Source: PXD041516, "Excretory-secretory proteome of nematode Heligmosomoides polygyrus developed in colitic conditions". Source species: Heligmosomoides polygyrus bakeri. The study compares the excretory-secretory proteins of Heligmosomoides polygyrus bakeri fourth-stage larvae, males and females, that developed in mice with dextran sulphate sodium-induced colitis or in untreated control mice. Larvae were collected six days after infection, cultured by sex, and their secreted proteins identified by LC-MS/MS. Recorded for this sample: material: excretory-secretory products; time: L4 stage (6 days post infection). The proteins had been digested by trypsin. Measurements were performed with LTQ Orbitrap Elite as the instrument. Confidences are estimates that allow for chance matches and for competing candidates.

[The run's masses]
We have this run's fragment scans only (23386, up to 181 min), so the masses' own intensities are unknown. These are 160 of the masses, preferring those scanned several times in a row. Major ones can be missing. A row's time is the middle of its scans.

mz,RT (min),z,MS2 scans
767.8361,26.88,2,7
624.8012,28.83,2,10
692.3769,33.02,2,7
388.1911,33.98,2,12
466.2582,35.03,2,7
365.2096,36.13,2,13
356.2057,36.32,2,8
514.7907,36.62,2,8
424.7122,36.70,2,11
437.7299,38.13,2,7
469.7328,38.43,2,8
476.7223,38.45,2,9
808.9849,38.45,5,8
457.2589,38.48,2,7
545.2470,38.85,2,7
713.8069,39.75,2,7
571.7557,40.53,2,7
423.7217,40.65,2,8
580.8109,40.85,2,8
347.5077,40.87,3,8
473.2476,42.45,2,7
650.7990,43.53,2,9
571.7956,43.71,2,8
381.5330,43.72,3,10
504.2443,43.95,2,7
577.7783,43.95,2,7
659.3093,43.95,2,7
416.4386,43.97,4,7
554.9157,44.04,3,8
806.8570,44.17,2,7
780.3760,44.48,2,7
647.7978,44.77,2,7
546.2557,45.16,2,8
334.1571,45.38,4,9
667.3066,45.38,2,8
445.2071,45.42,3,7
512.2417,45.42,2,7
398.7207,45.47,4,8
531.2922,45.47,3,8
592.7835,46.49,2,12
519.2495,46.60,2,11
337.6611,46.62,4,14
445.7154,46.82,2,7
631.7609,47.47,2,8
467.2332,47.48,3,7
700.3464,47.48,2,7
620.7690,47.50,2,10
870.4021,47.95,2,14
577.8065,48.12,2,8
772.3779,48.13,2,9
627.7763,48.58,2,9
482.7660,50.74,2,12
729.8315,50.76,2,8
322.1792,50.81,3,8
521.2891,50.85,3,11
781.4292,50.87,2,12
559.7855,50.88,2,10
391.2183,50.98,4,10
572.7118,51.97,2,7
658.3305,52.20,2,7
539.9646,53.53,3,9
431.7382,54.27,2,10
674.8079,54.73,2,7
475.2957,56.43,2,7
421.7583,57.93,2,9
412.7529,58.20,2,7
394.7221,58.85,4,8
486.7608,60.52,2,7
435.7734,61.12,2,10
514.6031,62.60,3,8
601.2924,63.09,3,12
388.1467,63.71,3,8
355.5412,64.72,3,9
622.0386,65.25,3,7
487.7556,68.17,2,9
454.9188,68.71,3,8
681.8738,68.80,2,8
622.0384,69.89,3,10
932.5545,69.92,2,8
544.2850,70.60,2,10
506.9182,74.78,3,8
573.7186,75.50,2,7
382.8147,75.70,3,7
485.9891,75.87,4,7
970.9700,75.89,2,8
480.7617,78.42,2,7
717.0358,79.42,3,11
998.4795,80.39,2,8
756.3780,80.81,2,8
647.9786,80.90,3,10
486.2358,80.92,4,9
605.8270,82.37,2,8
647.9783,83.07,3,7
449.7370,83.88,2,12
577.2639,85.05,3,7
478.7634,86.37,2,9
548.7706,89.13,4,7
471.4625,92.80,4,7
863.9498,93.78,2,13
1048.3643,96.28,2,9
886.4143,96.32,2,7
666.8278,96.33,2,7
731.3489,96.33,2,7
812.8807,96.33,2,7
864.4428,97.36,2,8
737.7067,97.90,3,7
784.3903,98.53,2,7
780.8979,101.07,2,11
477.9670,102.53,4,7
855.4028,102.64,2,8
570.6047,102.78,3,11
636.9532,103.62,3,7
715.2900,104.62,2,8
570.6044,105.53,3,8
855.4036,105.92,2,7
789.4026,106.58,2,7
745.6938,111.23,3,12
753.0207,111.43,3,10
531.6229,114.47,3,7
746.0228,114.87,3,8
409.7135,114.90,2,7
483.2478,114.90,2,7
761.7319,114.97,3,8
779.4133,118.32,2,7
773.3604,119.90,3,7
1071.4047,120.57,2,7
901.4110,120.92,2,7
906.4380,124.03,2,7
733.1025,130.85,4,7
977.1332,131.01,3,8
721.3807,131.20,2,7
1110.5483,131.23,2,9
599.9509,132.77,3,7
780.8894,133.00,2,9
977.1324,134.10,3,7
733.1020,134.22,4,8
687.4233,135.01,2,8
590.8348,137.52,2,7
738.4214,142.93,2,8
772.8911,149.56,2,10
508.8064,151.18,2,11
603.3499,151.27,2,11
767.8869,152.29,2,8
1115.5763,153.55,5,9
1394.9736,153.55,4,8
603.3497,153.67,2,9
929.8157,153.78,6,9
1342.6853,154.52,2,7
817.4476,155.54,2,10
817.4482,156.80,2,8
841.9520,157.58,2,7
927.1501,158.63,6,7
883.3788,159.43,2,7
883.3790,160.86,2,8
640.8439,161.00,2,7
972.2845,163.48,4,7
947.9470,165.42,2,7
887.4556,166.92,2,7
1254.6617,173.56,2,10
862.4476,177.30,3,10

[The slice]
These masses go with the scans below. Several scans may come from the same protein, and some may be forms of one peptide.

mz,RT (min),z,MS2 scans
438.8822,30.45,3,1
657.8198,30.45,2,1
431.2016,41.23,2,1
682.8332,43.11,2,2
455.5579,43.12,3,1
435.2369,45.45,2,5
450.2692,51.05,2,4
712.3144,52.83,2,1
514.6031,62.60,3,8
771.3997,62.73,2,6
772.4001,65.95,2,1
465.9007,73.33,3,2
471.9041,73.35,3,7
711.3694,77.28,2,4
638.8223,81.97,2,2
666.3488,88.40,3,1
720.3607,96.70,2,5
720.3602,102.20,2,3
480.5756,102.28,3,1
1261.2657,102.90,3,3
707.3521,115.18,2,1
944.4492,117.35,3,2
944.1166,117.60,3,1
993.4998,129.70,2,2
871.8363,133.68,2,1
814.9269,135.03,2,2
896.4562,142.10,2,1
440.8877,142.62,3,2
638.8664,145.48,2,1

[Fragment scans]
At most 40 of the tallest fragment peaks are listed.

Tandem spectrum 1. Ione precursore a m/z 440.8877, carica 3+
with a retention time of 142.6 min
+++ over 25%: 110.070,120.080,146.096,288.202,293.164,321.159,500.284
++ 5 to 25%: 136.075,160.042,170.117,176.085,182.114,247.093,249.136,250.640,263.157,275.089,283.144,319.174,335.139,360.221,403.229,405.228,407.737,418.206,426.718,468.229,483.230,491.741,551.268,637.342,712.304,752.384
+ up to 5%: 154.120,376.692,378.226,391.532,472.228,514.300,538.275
Leading candidate: unknown

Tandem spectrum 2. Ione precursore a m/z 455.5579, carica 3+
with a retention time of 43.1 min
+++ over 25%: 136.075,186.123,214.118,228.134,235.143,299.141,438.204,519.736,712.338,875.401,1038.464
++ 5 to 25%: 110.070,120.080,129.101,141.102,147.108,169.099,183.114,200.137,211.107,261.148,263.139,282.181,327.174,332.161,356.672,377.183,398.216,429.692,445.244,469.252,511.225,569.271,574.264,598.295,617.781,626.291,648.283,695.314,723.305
Leading candidate: INVYYNEAHGGK, probability 99%
From: Tubulin beta chain (HPBE_LOCUS5979, A0A183FGY7)
Annotation: 110.070 imm H, 129.101 y1-H2O+, 136.075 imm Y, 186.123 y2-H2O+, 200.137 a2+, 211.107 b2-NH3+, 214.118 NV internal, 228.134 b2+, 235.143 VY-CO internal, 263.139 VY internal, 356.672 y7++, 377.183 NVY internal, 398.216 y4+, 429.692 y8-NH3++, 438.204 y8++, 469.252 y5+, 511.225 y9-NH3++, 519.736 y9++, 569.271 y10++, 598.295 y6+, 617.781 y11-NH3++, 626.291 y11++, 695.314 y7-NH3+, 712.338 y7+, 875.401 y8+, 1038.464 y9+

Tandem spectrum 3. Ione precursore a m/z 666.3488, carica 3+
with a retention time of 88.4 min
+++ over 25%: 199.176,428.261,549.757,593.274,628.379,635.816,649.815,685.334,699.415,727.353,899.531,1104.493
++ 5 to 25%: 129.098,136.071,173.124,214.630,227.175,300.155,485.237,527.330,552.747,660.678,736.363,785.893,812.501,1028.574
Leading candidate: [+42.0106]-ADVKKHC[+45.9877]VESLATVPVGR, probability 85%; alternatively something unlisted, probability 15%
From: GLOBIN domain-containing protein (HPBE_LOCUS208, A0A183F277)
Annotation: 300.155 a3+, 428.261 y4+, 485.237 b8++, 527.330 y5+, 549.757 b9++, 593.274 b10++, 628.379 y6+, 649.815 b11++, 660.678 prec-NH3+++, 685.334 b12++, 699.415 y7+, 812.501 y8+, 899.531 y9+, 1028.574 y10+

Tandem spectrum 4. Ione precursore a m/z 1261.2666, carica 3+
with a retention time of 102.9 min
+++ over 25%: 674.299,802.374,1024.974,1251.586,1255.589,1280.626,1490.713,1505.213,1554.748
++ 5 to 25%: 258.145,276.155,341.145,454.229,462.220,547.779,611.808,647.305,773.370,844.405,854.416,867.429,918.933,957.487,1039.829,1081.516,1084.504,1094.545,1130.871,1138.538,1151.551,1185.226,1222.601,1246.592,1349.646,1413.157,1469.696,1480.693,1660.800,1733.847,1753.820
Leading candidate: unidentified

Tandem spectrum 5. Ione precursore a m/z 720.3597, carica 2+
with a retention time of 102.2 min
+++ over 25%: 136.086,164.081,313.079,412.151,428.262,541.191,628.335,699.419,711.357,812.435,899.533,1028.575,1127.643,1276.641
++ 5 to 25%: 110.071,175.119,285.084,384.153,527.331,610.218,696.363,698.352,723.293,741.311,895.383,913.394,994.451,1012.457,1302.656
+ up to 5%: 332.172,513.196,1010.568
Compared with scan 3, this peptide measures about 557.32 Da lighter. Recurring here: that scan's y4+, y5+, y7+, y9+ and y10+.
Leading candidate: [+26.0157]-HC[+45.9877]VESLATVPVGR, probability 90%
From: GLOBIN domain-containing protein (HPBE_LOCUS208, A0A183F277)
Annotation: 110.071 imm H, 136.086 a1+, 164.081 b1+, 175.119 y1+, 285.084 a2+, 313.079 b2+, 384.153 a3+, 412.151 b3+, 428.262 y4+, 513.196 a4+, 527.331 y5+, 541.191 b4+, 610.218 b5-H2O+, 699.419 y7+, 711.357 prec-H2O++, 723.293 b6-H2O+, 741.311 b6+, 895.383 b8-H2O+, 899.533 y9+, 913.394 b8+, 994.451 b9-H2O+, 1010.568 y10-H2O+, 1012.457 b9+, 1028.575 y10+, 1127.643 y11+, 1276.641 y12+

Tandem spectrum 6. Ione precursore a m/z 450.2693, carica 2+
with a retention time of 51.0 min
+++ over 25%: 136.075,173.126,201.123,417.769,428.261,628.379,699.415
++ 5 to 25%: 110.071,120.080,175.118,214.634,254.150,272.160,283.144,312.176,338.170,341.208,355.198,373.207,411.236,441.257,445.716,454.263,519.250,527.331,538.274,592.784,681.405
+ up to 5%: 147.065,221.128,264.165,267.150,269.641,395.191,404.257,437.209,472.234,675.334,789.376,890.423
Compared with scan 5, this peptide measures about 540.18 Da lighter. The peaks in common include that scan's y1+, y4+, y5+ and y7+. Shifted by that mass: that scan's b8+ to 373.207 (b4+ here).
Leading candidate: SLATVPVGR, probability 99%
From: GLOBIN domain-containing protein (HPBE_LOCUS208, A0A183F277)
Annotation: 173.126 a2+, 175.118 y1+, 201.123 b2+, 214.634 y4++, 254.150 b3-H2O+, 264.165 y5++, 272.160 b3+, 341.208 y7-H2O++, 355.198 b4-H2O+, 373.207 b4+, 411.236 y4-NH3+, 428.261 y4+, 441.257 prec-H2O++, 454.263 b5-H2O+, 527.331 y5+, 628.379 y6+, 681.405 y7-H2O+, 699.415 y7+

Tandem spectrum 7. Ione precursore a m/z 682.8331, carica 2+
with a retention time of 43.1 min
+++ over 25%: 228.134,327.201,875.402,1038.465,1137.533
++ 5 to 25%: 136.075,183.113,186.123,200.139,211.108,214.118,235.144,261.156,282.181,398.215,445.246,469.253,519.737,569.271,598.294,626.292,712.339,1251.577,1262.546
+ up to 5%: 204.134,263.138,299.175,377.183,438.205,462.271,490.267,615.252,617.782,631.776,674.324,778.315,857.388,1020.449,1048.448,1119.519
Same neutral mass as scan 2, at another charge and at about the same time. Recurring here: that scan's y6+, y7+, y8+, y8++, y9+, y9++, y10++ and y11++.
Leading candidate: INVYYNEAHGGK, probability 99%
From: Tubulin beta chain (HPBE_LOCUS5979, A0A183FGY7)
Annotation: 136.075 imm Y, 186.123 y2-H2O+, 200.139 a2+, 204.134 y2+, 211.108 b2-NH3+, 214.118 NV internal, 228.134 b2+, 235.144 VY-CO internal, 261.156 y3+, 263.138 VY internal, 327.201 b3+, 377.183 NVY internal, 398.215 y4+, 438.205 y8++, 462.271 a4+, 469.253 y5+, 490.267 b4+, 519.737 y9++, 569.271 y10++, 598.294 y6+, 617.782 y11-NH3++, 626.292 y11++, 674.324 prec-NH3++, 712.339 y7+, 857.388 y8-H2O+, 875.402 y8+, 1020.449 y9-H2O+, 1038.465 y9+, 1119.519 y10-H2O+, 1137.533 y10+, 1251.577 y11+

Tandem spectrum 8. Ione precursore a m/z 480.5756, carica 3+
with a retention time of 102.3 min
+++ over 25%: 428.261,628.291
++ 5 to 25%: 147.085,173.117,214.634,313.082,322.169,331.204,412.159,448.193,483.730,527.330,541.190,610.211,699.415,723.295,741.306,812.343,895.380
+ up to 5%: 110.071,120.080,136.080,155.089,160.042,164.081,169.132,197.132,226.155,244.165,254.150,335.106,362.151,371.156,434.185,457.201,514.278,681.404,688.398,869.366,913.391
Same neutral mass as scan 5, at another charge and at about the same time. Shared peaks include that scan's b1+, b2+, b4+, b6+, b8+, y4+, y5+ and y7+.
Leading candidate: [+26.0157]-HC[+45.9877]VESLATVPVGR, probability 80%; alternatively something unlisted, probability 20%
From: GLOBIN domain-containing protein (HPBE_LOCUS208, A0A183F277), if the peptide is right
Annotation: 110.071 imm H, 164.081 b1+, 214.634 y4++, 254.150 PVG internal, 313.082 b2+, 362.151 b6-H2O++, 371.156 b6++, 428.261 y4+, 448.193 b8-H2O++, 457.201 b8++, 527.330 y5+, 541.190 b4+, 610.211 b5-H2O+, 681.404 y7-H2O+, 699.415 y7+, 723.295 b6-H2O+, 741.306 b6+, 812.343 b7+, 895.380 b8-H2O+, 913.391 b8+

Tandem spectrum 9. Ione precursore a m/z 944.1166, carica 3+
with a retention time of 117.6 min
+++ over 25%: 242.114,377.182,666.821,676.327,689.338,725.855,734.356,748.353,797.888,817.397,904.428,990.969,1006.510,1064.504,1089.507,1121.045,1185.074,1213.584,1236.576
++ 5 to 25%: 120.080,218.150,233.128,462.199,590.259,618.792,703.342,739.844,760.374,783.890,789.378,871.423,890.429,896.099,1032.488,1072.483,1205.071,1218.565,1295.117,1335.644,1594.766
Leading candidate: SGPYGQLFRPDNYVFGQSGAGNNWAK, probability 99%
From: Tubulin beta chain (HPBE_LOCUS5979, A0A183FGY7)
Annotation: 120.080 imm F, 218.150 y2+, 242.114 b3+, 377.182 NYV internal, 462.199 b5+, 590.259 b6+, 618.792 y12++, 666.821 b12++, 689.338 y6+, 703.342 b7+, 739.844 b13-NH3++, 748.353 b13++, 760.374 y7+, 789.378 b14-NH3++, 797.888 b14++, 817.397 y8+, 871.423 b15++, 896.099 y24+++, 904.428 y9+, 990.969 y18++, 1006.510 b9+, 1032.488 y10+, 1064.504 y19++, 1072.483 y11-NH3+, 1089.507 y11+, 1121.045 y20++, 1185.074 y21++, 1213.584 y22++, 1218.565 y12-H2O+, 1236.576 y12+, 1295.117 y23++, 1335.644 y13+, 1594.766 b14+

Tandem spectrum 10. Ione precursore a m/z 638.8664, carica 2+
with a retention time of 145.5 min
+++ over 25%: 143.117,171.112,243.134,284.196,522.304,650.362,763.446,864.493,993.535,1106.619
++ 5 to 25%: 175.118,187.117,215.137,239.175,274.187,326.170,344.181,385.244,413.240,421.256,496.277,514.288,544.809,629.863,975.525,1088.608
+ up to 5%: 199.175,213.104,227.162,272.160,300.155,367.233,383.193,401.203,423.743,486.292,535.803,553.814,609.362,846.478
Leading candidate: GLLETLQTFVR, probability 99%
From: Adenylyl cyclase-associated protein (HPBE_LOCUS6306, A0A183FHN2)
Annotation: 143.117 a2+, 171.112 b2+, 175.118 y1+, 215.137 TL internal, 243.134 LE internal, 274.187 y2+, 284.196 b3+, 326.170 LET-H2O internal, 344.181 LET internal, 385.244 a4+, 413.240 b4+, 421.256 y3+, 423.743 y7-H2O++, 486.292 a5+, 496.277 b5-H2O+, 514.288 b5+, 522.304 y4+, 544.809 y9-H2O++, 553.814 y9++, 609.362 b6-H2O+, 629.863 prec-H2O++, 650.362 y5+, 763.446 y6+, 846.478 y7-H2O+, 864.493 y7+, 975.525 y8-H2O+, 993.535 y8+, 1088.608 y9-H2O+, 1106.619 y9+

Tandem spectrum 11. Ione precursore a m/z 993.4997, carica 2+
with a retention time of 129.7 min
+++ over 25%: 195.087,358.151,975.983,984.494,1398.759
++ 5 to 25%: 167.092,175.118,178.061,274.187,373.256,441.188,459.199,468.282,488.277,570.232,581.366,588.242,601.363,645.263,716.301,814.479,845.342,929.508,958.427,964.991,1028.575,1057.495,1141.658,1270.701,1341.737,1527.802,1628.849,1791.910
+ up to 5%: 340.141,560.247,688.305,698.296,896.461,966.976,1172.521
Leading candidate: GHYTEGAELVDNVLDVVR, probability 99%
From: Tubulin beta chain (HPBE_LOCUS5979, A0A183FGY7)
Annotation: 167.092 a2+, 175.118 y1+, 195.087 b2+, 274.187 y2+, 340.141 b3-H2O+, 358.151 b3+, 373.256 y3+, 441.188 b4-H2O+, 459.199 b4+, 560.247 a5+, 570.232 b5-H2O+, 588.242 b5+, 601.363 y5+, 645.263 b6+, 688.305 a7+, 698.296 b7-H2O+, 716.301 b7+, 814.479 y7+, 845.342 b8+, 896.461 y16++, 929.508 y8+, 958.427 b9+, 964.991 y17++, 984.494 prec-H2O++, 1028.575 y9+, 1057.495 b10+, 1141.658 y10+, 1172.521 b11+, 1270.701 y11+, 1341.737 y12+, 1398.759 y13+, 1527.802 y14+, 1628.849 y15+, 1791.910 y16+

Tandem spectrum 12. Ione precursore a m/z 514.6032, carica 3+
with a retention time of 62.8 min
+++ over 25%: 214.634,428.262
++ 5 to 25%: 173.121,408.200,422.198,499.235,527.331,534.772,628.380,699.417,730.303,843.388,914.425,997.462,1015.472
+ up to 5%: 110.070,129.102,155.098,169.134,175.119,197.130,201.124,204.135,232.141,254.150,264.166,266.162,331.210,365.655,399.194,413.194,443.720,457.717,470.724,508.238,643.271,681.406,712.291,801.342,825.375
Compared with scan 6, the neutral mass is about 642.26 Da heavier. The peaks in common include that scan's y1+, y4+, y4++, y5+, y6+ and y7+. Moved by the same mass: scan 6's b2+ to 843.388 (b7+ here), b3+ to 914.425 (b8+ here), b4+ to 1015.472 (b9+ here).
Leading candidate: KHC[+45.9877]VESLATVPVGR, probability 99%
From: GLOBIN domain-containing protein (HPBE_LOCUS208, A0A183F277)
Annotation: 110.070 imm H, 169.134 VP-CO internal, 175.119 y1+, 197.130 VP internal, 201.124 SL internal, 214.634 y4++, 232.141 y2+, 254.150 PVG internal, 266.162 b2+, 331.210 y3+, 365.655 b6++, 413.194 b7-H2O++, 422.198 b7++, 428.262 y4+, 457.717 b8++, 499.235 b9-H2O++, 508.238 b9++, 527.331 y5+, 628.380 y6+, 643.271 b5+, 681.406 y7-H2O+, 699.417 y7+, 712.291 b6-H2O+, 730.303 b6+, 825.375 b7-H2O+, 843.388 b7+, 914.425 b8+, 997.462 b9-H2O+, 1015.472 b9+

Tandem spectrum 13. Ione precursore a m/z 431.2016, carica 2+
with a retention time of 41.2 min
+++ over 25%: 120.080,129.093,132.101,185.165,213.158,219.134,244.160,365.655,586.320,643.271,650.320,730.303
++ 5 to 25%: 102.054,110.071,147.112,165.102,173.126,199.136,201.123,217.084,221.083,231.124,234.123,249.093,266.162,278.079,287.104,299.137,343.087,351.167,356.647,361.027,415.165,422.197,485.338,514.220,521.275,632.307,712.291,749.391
Relative to scan 12, the neutral mass is about 680.40 Da lighter. Recurring here: scan 12's b2+, b5+, b6+ and b6++.
Leading candidate: KHC[+45.9877]VESL, probability 95%
From: GLOBIN domain-containing protein (HPBE_LOCUS208, A0A183F277)
Annotation: 102.054 imm E, 110.071 imm H, 132.101 y1+, 201.123 y2-H2O+, 219.134 y2+, 266.162 b2+, 356.647 b6-H2O++, 365.655 b6++, 415.165 b3+, 422.197 prec-H2O++, 643.271 b5+, 712.291 b6-H2O+, 730.303 b6+

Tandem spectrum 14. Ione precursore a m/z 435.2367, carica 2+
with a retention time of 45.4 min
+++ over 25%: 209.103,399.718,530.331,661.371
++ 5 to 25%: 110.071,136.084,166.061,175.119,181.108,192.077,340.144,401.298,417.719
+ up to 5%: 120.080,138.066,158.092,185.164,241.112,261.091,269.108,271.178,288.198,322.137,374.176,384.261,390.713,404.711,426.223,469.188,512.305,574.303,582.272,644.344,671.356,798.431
Leading candidate: unidentified

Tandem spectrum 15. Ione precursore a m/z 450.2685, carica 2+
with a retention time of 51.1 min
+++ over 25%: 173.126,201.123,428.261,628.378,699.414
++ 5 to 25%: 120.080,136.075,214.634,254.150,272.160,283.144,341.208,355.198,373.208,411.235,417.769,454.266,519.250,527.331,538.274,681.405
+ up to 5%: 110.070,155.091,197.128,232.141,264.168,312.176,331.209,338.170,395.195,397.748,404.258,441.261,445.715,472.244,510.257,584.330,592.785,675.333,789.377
Same precursor as scan 6 and at about the same time. Recurring here: scan 6's b3+, b4+, y4+, y4++, y5+, y5++, y6+ and y7+.
Leading candidate: SLATVPVGR, probability 99%
From: GLOBIN domain-containing protein (HPBE_LOCUS208, A0A183F277)
Annotation: 173.126 a2+, 197.128 VP internal, 201.123 b2+, 214.634 y4++, 232.141 y2+, 254.150 b3-H2O+, 264.168 y5++, 272.160 b3+, 331.209 y3+, 341.208 y7-H2O++, 355.198 b4-H2O+, 373.208 b4+, 397.748 y8-H2O++, 411.235 y4-NH3+, 428.261 y4+, 441.261 prec-H2O++, 454.266 b5-H2O+, 527.331 y5+, 628.378 y6+, 681.405 y7-H2O+, 699.414 y7+

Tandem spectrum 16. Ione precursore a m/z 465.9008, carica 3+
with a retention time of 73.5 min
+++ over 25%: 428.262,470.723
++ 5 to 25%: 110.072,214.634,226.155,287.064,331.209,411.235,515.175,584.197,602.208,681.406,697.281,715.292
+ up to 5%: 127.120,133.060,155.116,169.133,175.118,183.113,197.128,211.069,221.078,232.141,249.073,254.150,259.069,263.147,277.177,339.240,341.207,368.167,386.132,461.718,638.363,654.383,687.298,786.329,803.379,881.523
Compared with scan 12, the neutral mass is about 146.11 Da lighter. Shared peaks include that scan's y1+, y2+, y3+, y4+ and y4++.
Leading candidate: HC[+45.9877]VESLAT[-18.0106]VPVGR, probability 90%
From: GLOBIN domain-containing protein (HPBE_LOCUS208, A0A183F277)
Annotation: 110.072 imm H, 169.133 VP-CO internal, 175.118 y1+, 183.113 T[-18.0106]V internal, 197.128 VP internal, 214.634 y4++, 221.078 C[+45.9877]V-CO internal, 232.141 y2+, 249.073 C[+45.9877]V internal, 254.150 AT[-18.0106]V internal, 259.069 a2+, 287.064 b2+, 331.209 y3+, 341.207 y7++, 386.132 b3+, 411.235 y4-NH3+, 428.262 y4+, 515.175 b4+, 584.197 b5-H2O+, 602.208 b5+, 681.406 y7+, 687.298 a6+, 697.281 b6-H2O+, 715.292 b6+, 786.329 b7+, 881.523 y9+

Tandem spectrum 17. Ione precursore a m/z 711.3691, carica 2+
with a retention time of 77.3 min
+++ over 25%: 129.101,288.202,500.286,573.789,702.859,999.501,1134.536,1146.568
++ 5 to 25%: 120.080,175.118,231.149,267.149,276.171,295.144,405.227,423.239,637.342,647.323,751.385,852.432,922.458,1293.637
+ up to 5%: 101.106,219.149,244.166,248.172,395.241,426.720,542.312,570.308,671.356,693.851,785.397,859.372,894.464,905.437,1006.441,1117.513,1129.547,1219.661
Leading candidate: KFFFTNHPDLR, probability 99%
From: GLOBIN domain-containing protein (HPBE_LOCUS208, A0A183F277)
Annotation: 101.106 a1+, 120.080 imm F, 175.118 y1+, 267.149 FF-CO internal, 276.171 b2+, 288.202 y2+, 295.144 FF internal, 395.241 a3+, 405.227 b3-H2O+, 423.239 b3+, 426.720 y7++, 500.286 y4+, 542.312 a4+, 570.308 b4+, 573.789 y9++, 637.342 y5+, 647.323 y10++, 671.356 b5+, 702.859 prec-NH3++, 751.385 y6+, 785.397 b6+, 852.432 y7+, 894.464 a7+, 905.437 b7-NH3+, 922.458 b7+, 999.501 y8+, 1117.513 b9-NH3+, 1129.547 y9-NH3+, 1134.536 b9+, 1146.568 y9+, 1293.637 y10+

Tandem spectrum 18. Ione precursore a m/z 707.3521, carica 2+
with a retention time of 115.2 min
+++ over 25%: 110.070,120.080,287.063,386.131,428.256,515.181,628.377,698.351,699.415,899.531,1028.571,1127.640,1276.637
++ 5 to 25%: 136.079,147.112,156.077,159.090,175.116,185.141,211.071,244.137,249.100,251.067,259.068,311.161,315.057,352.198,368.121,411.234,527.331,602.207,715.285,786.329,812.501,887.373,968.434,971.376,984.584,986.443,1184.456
Compared with scan 16, the neutral mass is about 18.01 Da heavier. Shared peaks include scan 16's b2+, b3+, b5+, b6+ and b7+. Shifted by that mass: that scan's y7+ to 699.415, y9+ to 899.531.
Leading candidate: HC[+45.9877]VESLATVPVGR, probability 99%
From: GLOBIN domain-containing protein (HPBE_LOCUS208, A0A183F277)
Annotation: 110.070 imm H, 259.068 a2+, 287.063 b2+, 368.121 b3-H2O+, 386.131 b3+, 411.234 y4-NH3+, 527.331 y5+, 602.207 b5+, 628.377 y6+, 698.351 prec-H2O++, 699.415 y7+, 715.285 b6+, 786.329 b7+, 812.501 y8+, 887.373 b8+, 899.531 y9+, 968.434 b9-H2O+, 986.443 b9+, 1028.571 y10+, 1127.640 y11+, 1276.637 y12+

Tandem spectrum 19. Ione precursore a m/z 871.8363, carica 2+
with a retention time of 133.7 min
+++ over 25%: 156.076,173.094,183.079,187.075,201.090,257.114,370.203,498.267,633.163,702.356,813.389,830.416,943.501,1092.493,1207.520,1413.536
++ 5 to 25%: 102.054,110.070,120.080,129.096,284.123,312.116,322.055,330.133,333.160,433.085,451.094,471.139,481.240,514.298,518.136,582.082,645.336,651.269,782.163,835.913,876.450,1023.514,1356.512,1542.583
Leading candidate: EAEGC[+45.9877]DC[+45.9877]LQGFQLTH, probability 99%
From: Tubulin beta chain (HPBE_LOCUS5979, A0A183FGY7)
Annotation: 102.054 a1+, 110.070 imm H, 120.080 imm F, 156.076 y1+, 173.094 a2+, 183.079 b2-H2O+, 201.090 b2+, 312.116 b3-H2O+, 322.055 GC[+45.9877]D internal, 330.133 b3+, 370.203 y3+, 451.094 EGC[+45.9877]D internal, 481.240 y4-NH3+, 498.267 y4+, 518.136 b5-H2O+, 633.163 b6-H2O+, 645.336 y5+, 702.356 y6+, 782.163 b7-H2O+, 813.389 y7-NH3+, 830.416 y7+, 943.501 y8+, 1092.493 y9+, 1207.520 y10+, 1356.512 y11+, 1413.536 y12+, 1542.583 y13+

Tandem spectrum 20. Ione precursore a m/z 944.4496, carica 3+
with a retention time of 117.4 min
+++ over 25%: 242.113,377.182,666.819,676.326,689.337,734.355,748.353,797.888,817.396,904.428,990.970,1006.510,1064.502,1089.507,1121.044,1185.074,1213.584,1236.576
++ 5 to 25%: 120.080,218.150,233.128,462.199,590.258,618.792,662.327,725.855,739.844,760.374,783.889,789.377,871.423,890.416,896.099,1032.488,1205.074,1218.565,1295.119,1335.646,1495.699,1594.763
Leading candidate: SGPYGQLFRPDNYVFGQSGAGNNWAK via the M+1 peak, probability 99%
From: Tubulin beta chain (HPBE_LOCUS5979, A0A183FGY7)
Annotation: 120.080 imm F, 218.150 y2+, 242.113 b3+, 377.182 NYV internal, 462.199 b5+, 590.258 b6+, 618.792 y12++, 666.819 b12++, 689.337 y6+, 739.844 b13-NH3++, 748.353 b13++, 760.374 y7+, 789.377 b14-NH3++, 797.888 b14++, 817.396 y8+, 871.423 b15++, 896.099 y24+++, 904.428 y9+, 990.970 y18++, 1006.510 b9+, 1032.488 y10+, 1064.502 y19++, 1089.507 y11+, 1121.044 y20++, 1185.074 y21++, 1213.584 y22++, 1218.565 y12-H2O+, 1236.576 y12+, 1295.119 y23++, 1335.646 y13+, 1495.699 b13+, 1594.763 b14+

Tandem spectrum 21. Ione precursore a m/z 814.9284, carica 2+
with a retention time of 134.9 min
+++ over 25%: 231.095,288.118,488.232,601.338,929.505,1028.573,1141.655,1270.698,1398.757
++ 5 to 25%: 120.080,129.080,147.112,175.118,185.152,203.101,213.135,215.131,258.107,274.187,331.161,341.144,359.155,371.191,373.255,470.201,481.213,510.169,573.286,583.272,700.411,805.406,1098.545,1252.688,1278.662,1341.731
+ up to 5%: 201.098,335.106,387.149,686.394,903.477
Compared with scan 11, this peptide measures about 357.14 Da lighter. Recurring here: that scan's y2+, y3+, y8+, y9+, y10+, y11+, y12+ and y13+. Shifted by that mass: scan 11's b5+ to 231.095 (b2+ here), b6+ to 288.118 (b3+ here), b7+ to 359.155 (b4+ here).
Leading candidate: TEGAELVDNVLDVVR, probability 99%
From: Tubulin beta chain (HPBE_LOCUS5979, A0A183FGY7)
Annotation: 175.118 y1+, 203.101 a2+, 231.095 b2+, 258.107 EGA internal, 274.187 y2+, 288.118 b3+, 331.161 a4+, 341.144 b4-H2O+, 359.155 b4+, 371.191 GAEL internal, 373.255 y3+, 387.149 EGAE internal, 583.272 b6-H2O+, 929.505 y8+, 1028.573 y9+, 1141.655 y10+, 1252.688 y11-H2O+, 1270.698 y11+, 1341.731 y12+, 1398.757 y13+

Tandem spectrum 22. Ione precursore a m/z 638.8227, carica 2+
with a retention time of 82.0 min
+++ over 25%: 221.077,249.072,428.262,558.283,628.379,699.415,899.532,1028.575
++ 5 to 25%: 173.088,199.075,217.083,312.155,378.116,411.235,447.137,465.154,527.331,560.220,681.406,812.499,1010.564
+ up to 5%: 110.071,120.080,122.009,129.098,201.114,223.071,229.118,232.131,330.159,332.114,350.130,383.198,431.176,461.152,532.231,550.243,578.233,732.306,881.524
Against scan 18, the neutral mass is about 137.06 Da lighter. Recurring here: scan 18's y5+, y6+, y7+, y8+, y9+ and y10+. Shifted by that mass: scan 18's b3+ to 249.072 (b2+ here), b6+ to 578.233 (b5+ here).
Leading candidate: C[+45.9877]VESLATVPVGR, probability 99%
From: GLOBIN domain-containing protein (HPBE_LOCUS208, A0A183F277)
Annotation: 122.009 a1+, 217.083 ES internal, 221.077 a2+, 229.118 VE internal, 249.072 b2+, 378.116 b3+, 411.235 y4-NH3+, 428.262 y4+, 447.137 b4-H2O+, 527.331 y5+, 560.220 b5-H2O+, 578.233 b5+, 628.379 y6+, 681.406 y7-H2O+, 699.415 y7+, 732.306 b7-H2O+, 812.499 y8+, 881.524 y9-H2O+, 899.532 y9+, 1010.564 y10-H2O+, 1028.575 y10+

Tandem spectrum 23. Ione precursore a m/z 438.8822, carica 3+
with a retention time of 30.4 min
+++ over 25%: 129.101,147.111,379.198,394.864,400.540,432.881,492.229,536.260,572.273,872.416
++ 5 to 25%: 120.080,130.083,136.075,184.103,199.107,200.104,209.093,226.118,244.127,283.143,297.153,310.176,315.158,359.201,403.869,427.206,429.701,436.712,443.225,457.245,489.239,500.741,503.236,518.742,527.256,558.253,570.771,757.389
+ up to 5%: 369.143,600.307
Leading candidate: DKAQN[+0.9840]GKDFYK, probability 99%
From: GLOBIN domain-containing protein (HPBE_LOCUS208, A0A183F277)
Annotation: 120.080 imm F, 129.101 y1-H2O+, 136.075 imm Y, 147.111 y1+, 200.104 AQ internal, 226.118 b2-H2O+, 244.127 b2+, 297.153 b3-H2O+, 310.176 y2+, 379.198 y6++, 400.540 y10+++, 429.701 b8++, 432.881 prec-H2O+++, 436.712 y7++, 443.225 b4+, 457.245 y3+, 492.229 y8-NH3++, 500.741 y8++, 503.236 b9++, 527.256 y9-H2O++, 536.260 y9++, 558.253 b5+, 572.273 y4+, 600.307 y10++, 757.389 y6+, 872.416 y7+

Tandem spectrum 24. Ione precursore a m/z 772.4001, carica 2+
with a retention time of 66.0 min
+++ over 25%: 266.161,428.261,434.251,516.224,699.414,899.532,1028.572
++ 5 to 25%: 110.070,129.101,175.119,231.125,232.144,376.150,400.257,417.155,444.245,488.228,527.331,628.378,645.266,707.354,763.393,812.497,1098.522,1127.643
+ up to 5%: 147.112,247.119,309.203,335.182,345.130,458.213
Compared with scan 12, this peptide measures about 2.00 Da heavier. Recurring here: that scan's b2+, y1+, y4+, y5+, y6+ and y7+. Moved by the same mass: scan 12's b5+ to 645.266.
Leading candidate: KHC[+47.9847]VESLATVPVGR, probability 90%
From: GLOBIN domain-containing protein (HPBE_LOCUS208, A0A183F277)
Annotation: 110.070 imm H, 175.119 y1+, 266.161 b2+, 417.155 b3+, 428.261 y4+, 488.228 a4+, 516.224 b4+, 527.331 y5+, 628.378 y6+, 645.266 b5+, 699.414 y7+, 763.393 prec-H2O++, 812.497 y8+, 899.532 y9+, 1028.572 y10+, 1098.522 b10-H2O+, 1127.643 y11+

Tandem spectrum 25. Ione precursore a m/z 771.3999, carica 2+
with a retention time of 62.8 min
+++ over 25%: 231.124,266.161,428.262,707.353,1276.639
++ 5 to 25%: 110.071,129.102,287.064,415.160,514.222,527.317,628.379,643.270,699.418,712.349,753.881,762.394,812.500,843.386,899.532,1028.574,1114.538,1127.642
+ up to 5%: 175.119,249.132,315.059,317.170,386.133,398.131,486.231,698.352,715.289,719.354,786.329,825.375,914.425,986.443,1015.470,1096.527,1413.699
The same neutral mass as scan 12, at another charge and at about the same time. Shared peaks include scan 12's b5+, b7+, b8+, b9+, y1+, y4+, y6+ and y7+.
Leading candidate: KHC[+45.9877]VESLATVPVGR, probability 99%
From: GLOBIN domain-containing protein (HPBE_LOCUS208, A0A183F277)
Annotation: 110.071 imm H, 175.119 y1+, 249.132 b2-NH3+, 266.161 b2+, 287.064 HC[+45.9877] internal, 386.133 HC[+45.9877]V internal, 398.131 b3-NH3+, 415.160 b3+, 428.262 y4+, 486.231 a4+, 514.222 b4+, 628.379 y6+, 643.270 b5+, 698.352 y13-H2O++, 699.418 y7+, 707.353 y13++, 762.394 prec-H2O++, 812.500 y8+, 825.375 b7-H2O+, 843.386 b7+, 899.532 y9+, 914.425 b8+, 1015.470 b9+, 1028.574 y10+, 1096.527 b10-H2O+, 1114.538 b10+, 1127.642 y11+, 1276.639 y12+, 1413.699 y13+

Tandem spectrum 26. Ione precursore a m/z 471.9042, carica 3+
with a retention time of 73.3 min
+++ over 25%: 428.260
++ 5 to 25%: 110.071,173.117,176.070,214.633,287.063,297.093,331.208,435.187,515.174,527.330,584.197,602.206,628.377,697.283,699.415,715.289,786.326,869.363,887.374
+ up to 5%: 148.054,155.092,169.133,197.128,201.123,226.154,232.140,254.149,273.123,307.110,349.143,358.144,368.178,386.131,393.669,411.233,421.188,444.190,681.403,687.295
Same neutral mass as scan 18, in a different charge state, but 42 min earlier. Shared peaks include scan 18's b3+, b5+, b6+, b7+, b8+, y5+, y6+ and y7+.
Leading candidate: HC[+45.9877]VESLATVPVGR, probability 99%
From: GLOBIN domain-containing protein (HPBE_LOCUS208, A0A183F277)
Annotation: 110.071 imm H, 169.133 VP-CO internal, 197.128 VP internal, 201.123 SL internal, 214.633 y4++, 232.140 y2+, 254.149 PVG internal, 287.063 b2+, 331.208 y3+, 349.143 b6-H2O++, 358.144 b6++, 386.131 b3+, 393.669 b7++, 411.233 y4-NH3+, 428.260 y4+, 435.187 b8-H2O++, 444.190 b8++, 515.174 b4+, 527.330 y5+, 584.197 b5-H2O+, 602.206 b5+, 628.377 y6+, 681.403 y7-H2O+, 687.295 a6+, 697.283 b6-H2O+, 699.415 y7+, 715.289 b6+, 786.326 b7+, 869.363 b8-H2O+, 887.374 b8+

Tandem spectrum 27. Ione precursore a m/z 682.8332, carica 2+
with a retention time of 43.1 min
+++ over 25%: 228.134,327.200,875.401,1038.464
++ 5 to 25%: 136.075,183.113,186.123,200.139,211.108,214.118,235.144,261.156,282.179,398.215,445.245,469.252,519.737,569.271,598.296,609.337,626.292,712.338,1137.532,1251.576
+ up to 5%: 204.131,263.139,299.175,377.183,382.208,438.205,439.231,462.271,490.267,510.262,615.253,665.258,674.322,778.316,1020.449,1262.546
The same neutral mass as scan 2, at another charge and at about the same time. Shared peaks include that scan's y6+, y7+, y8+, y8++, y9+, y9++, y10++ and y11++.
Leading candidate: INVYYNEAHGGK, probability 99%
From: Tubulin beta chain (HPBE_LOCUS5979, A0A183FGY7)
Annotation: 136.075 imm Y, 186.123 y2-H2O+, 200.139 a2+, 211.108 b2-NH3+, 214.118 NV internal, 228.134 b2+, 235.144 VY-CO internal, 261.156 y3+, 263.139 VY internal, 327.200 b3+, 377.183 NVY internal, 398.215 y4+, 438.205 y8++, 462.271 a4+, 469.252 y5+, 490.267 b4+, 519.737 y9++, 569.271 y10++, 598.296 y6+, 626.292 y11++, 674.322 prec-NH3++, 712.338 y7+, 875.401 y8+, 1020.449 y9-H2O+, 1038.464 y9+, 1137.532 y10+, 1251.576 y11+

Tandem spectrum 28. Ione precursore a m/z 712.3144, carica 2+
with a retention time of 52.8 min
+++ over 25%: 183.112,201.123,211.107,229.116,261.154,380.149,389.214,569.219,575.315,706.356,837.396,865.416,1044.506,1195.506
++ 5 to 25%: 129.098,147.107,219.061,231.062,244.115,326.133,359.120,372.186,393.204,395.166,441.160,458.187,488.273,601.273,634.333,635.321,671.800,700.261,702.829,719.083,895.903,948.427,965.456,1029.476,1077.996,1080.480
Leading candidate: EVDDQMMSVQNK, probability 99%
From: Tubulin beta chain (HPBE_LOCUS5979, A0A183FGY7)
Annotation: 201.123 a2+, 211.107 b2-H2O+, 229.116 b2+, 231.062 DD internal, 261.154 y2+, 326.133 b3-H2O+, 359.120 DDQ internal, 372.186 y3-NH3+, 389.214 y3+, 441.160 b4-H2O+, 458.187 VDDQ internal, 569.219 b5-H2O+, 575.315 y5+, 700.261 b6-H2O+, 706.356 y6+, 837.396 y7+, 948.427 y8-NH3+, 965.456 y8+, 1080.480 y9+, 1195.506 y10+

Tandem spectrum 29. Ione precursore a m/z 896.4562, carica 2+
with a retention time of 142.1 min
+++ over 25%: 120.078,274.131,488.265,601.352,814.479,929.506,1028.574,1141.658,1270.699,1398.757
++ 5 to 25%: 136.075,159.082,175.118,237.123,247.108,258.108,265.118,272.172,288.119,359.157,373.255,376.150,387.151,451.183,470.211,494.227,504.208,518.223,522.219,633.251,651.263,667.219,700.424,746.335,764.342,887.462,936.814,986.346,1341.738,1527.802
Compared with scan 21, the neutral mass is about 163.06 Da heavier. The peaks in common include that scan's y1+, y3+, y8+, y9+, y10+, y11+, y12+ and y13+. Moved by the same mass: scan 21's b3+ to 451.183 (b4+ here), b4+ to 522.219 (b5+ here).
Leading candidate: YTEGAELVDNVLDVVR, probability 99%
From: Tubulin beta chain (HPBE_LOCUS5979, A0A183FGY7)
Annotation: 136.075 imm Y, 175.118 y1+, 237.123 a2+, 247.108 b2-H2O+, 258.108 EGA internal, 265.118 b2+, 288.119 TEG internal, 359.157 TEGA internal, 373.255 y3+, 376.150 b3-H2O+, 387.151 EGAE internal, 451.183 b4+, 494.227 a5+, 504.208 b5-H2O+, 522.219 b5+, 633.251 b6-H2O+, 651.263 b6+, 746.335 b7-H2O+, 764.342 b7+, 814.479 y7+, 887.462 prec-H2O++, 929.506 y8+, 1028.574 y9+, 1141.658 y10+, 1270.699 y11+, 1341.738 y12+, 1398.757 y13+, 1527.802 y14+

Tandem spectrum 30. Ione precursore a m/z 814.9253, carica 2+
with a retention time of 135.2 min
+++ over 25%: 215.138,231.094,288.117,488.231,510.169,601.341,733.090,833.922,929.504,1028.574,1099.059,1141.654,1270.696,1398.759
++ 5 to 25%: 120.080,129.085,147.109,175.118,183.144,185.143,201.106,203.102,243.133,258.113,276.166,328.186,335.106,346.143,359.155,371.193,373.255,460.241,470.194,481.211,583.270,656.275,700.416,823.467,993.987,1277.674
Same precursor as scan 21 and at about the same time. Shared peaks include that scan's b4+, y1+, y3+, y8+, y9+, y10+, y11+ and y13+.
Leading candidate: TEGAELVDNVLDVVR, probability 99%
From: Tubulin beta chain (HPBE_LOCUS5979, A0A183FGY7)
Annotation: 175.118 y1+, 203.102 a2+, 215.138 EL-CO internal, 231.094 b2+, 243.133 EL internal, 288.117 b3+, 328.186 LVD internal, 359.155 b4+, 371.193 GAEL internal, 373.255 y3+, 470.194 b5-H2O+, 583.270 b6-H2O+, 929.504 y8+, 1028.574 y9+, 1141.654 y10+, 1270.696 y11+, 1398.759 y13+

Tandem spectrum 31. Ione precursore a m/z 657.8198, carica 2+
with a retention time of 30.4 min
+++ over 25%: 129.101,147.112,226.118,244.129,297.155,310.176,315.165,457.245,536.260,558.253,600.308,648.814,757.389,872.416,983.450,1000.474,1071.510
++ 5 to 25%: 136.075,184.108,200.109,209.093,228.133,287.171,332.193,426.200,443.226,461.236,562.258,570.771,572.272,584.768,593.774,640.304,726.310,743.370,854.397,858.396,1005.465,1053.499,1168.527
Same neutral mass as scan 23, at another charge and at about the same time. Shared peaks include that scan's y1+, y2+, y3+, y4+, y6+, y7+, y9++ and y10++.
Leading candidate: DKAQN[+0.9840]GKDFYK, probability 99%
From: GLOBIN domain-containing protein (HPBE_LOCUS208, A0A183F277)
Annotation: 129.101 y1-H2O+, 136.075 imm Y, 147.112 y1+, 226.118 b2-H2O+, 244.129 b2+, 287.171 a3+, 297.155 b3-H2O+, 310.176 y2+, 315.165 b3+, 426.200 b4-NH3+, 443.226 b4+, 457.245 y3+, 536.260 y9++, 558.253 b5+, 572.272 y4+, 584.768 b10++, 600.308 y10++, 648.814 prec-H2O++, 743.370 b7+, 757.389 y6+, 854.397 y7-H2O+, 858.396 b8+, 872.416 y7+, 983.450 y8-NH3+, 1000.474 y8+, 1005.465 b9+, 1053.499 y9-H2O+, 1071.510 y9+, 1168.527 b10+

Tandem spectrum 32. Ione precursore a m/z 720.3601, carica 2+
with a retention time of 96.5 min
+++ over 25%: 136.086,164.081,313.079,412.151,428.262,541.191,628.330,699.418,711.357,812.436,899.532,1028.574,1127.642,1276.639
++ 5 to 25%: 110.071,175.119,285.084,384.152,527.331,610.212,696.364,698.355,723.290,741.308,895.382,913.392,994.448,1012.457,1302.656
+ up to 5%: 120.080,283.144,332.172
The same precursor as scan 5, but 6 min earlier. Recurring here: that scan's y1+, y4+, y5+, y7+, y9+, y10+, y11+ and y12+.
Leading candidate: [+26.0157]-HC[+45.9877]VESLATVPVGR, probability 90%
From: GLOBIN domain-containing protein (HPBE_LOCUS208, A0A183F277)
Annotation: 110.071 imm H, 136.086 a1+, 164.081 b1+, 175.119 y1+, 285.084 a2+, 313.079 b2+, 384.152 a3+, 412.151 b3+, 428.262 y4+, 527.331 y5+, 541.191 b4+, 610.212 b5-H2O+, 699.418 y7+, 711.357 prec-H2O++, 723.290 b6-H2O+, 741.308 b6+, 895.382 b8-H2O+, 899.532 y9+, 913.392 b8+, 994.448 b9-H2O+, 1012.457 b9+, 1028.574 y10+, 1127.642 y11+, 1276.639 y12+

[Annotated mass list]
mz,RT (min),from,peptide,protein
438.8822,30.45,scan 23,DKAQN[+0.9840]GKDFYK,GLOBIN domain-containing protein (A0A183F277)
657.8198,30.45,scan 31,DKAQN[+0.9840]GKDFYK,GLOBIN domain-containing protein (A0A183F277)
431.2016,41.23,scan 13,KHC[+45.9877]VESL,GLOBIN domain-containing protein (A0A183F277)
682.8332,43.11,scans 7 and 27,INVYYNEAHGGK,Tubulin beta chain (A0A183FGY7)
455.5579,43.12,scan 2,INVYYNEAHGGK,Tubulin beta chain (A0A183FGY7)
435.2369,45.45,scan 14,unknown,-
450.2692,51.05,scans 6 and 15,SLATVPVGR,GLOBIN domain-containing protein (A0A183F277)
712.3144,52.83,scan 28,EVDDQMMSVQNK,Tubulin beta chain (A0A183FGY7)
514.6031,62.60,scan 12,KHC[+45.9877]VESLATVPVGR,GLOBIN domain-containing protein (A0A183F277)
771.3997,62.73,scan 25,KHC[+45.9877]VESLATVPVGR,GLOBIN domain-containing protein (A0A183F277)
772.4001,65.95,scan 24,KHC[+47.9847]VESLATVPVGR,GLOBIN domain-containing protein (A0A183F277)
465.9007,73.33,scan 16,HC[+45.9877]VESLAT[-18.0106]VPVGR,GLOBIN domain-containing protein (A0A183F277)
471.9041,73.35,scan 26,HC[+45.9877]VESLATVPVGR,GLOBIN domain-containing protein (A0A183F277)
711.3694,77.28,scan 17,KFFFTNHPDLR,GLOBIN domain-containing protein (A0A183F277)
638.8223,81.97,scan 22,C[+45.9877]VESLATVPVGR,GLOBIN domain-containing protein (A0A183F277)
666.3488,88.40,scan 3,[+42.0106]-ADVKKHC[+45.9877]VESLATVPVGR,GLOBIN domain-containing protein (A0A183F277)
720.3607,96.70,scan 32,[+26.0157]-HC[+45.9877]VESLATVPVGR,GLOBIN domain-containing protein (A0A183F277)
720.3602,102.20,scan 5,[+26.0157]-HC[+45.9877]VESLATVPVGR,GLOBIN domain-containing protein (A0A183F277)
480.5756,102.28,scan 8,[+26.0157]-HC[+45.9877]VESLATVPVGR (uncertain),"GLOBIN domain-containing protein (A0A183F277), if the peptide is right"
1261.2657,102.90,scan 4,unknown,-
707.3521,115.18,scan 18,HC[+45.9877]VESLATVPVGR,GLOBIN domain-containing protein (A0A183F277)
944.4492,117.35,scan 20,SGPYGQLFRPDNYVFGQSGAGNNWAK via the M+1 peak,Tubulin beta chain (A0A183FGY7)
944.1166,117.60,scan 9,SGPYGQLFRPDNYVFGQSGAGNNWAK,Tubulin beta chain (A0A183FGY7)
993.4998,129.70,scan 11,GHYTEGAELVDNVLDVVR,Tubulin beta chain (A0A183FGY7)
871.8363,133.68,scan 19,EAEGC[+45.9877]DC[+45.9877]LQGFQLTH,Tubulin beta chain (A0A183FGY7)
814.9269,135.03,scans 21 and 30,TEGAELVDNVLDVVR,Tubulin beta chain (A0A183FGY7)
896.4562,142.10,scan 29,YTEGAELVDNVLDVVR,Tubulin beta chain (A0A183FGY7)
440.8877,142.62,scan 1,unknown,-
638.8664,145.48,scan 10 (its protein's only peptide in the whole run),GLLETLQTFVR,Adenylyl cyclase-associated protein (A0A183FHN2) (rests on one peptide)

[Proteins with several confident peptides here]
- Scans 2, 7, 9, 11, 19, 20, 21, 27, 28, 29 and 30: 7 peptides of Tubulin beta chain (HPBE_LOCUS5979, A0A183FGY7). These scans cover residues 46-57, 77-120, 122-136 and 324-335 of its 447 residues.
- Scans 3, 5, 6, 12, 13, 15, 16, 17, 18, 22, 23, 24, 25, 26, 31 and 32: 8 peptides of GLOBIN domain-containing protein (HPBE_LOCUS208, A0A183F277). These scans cover residues 2-40 of its 153 residues. Scan 8 may belong here too.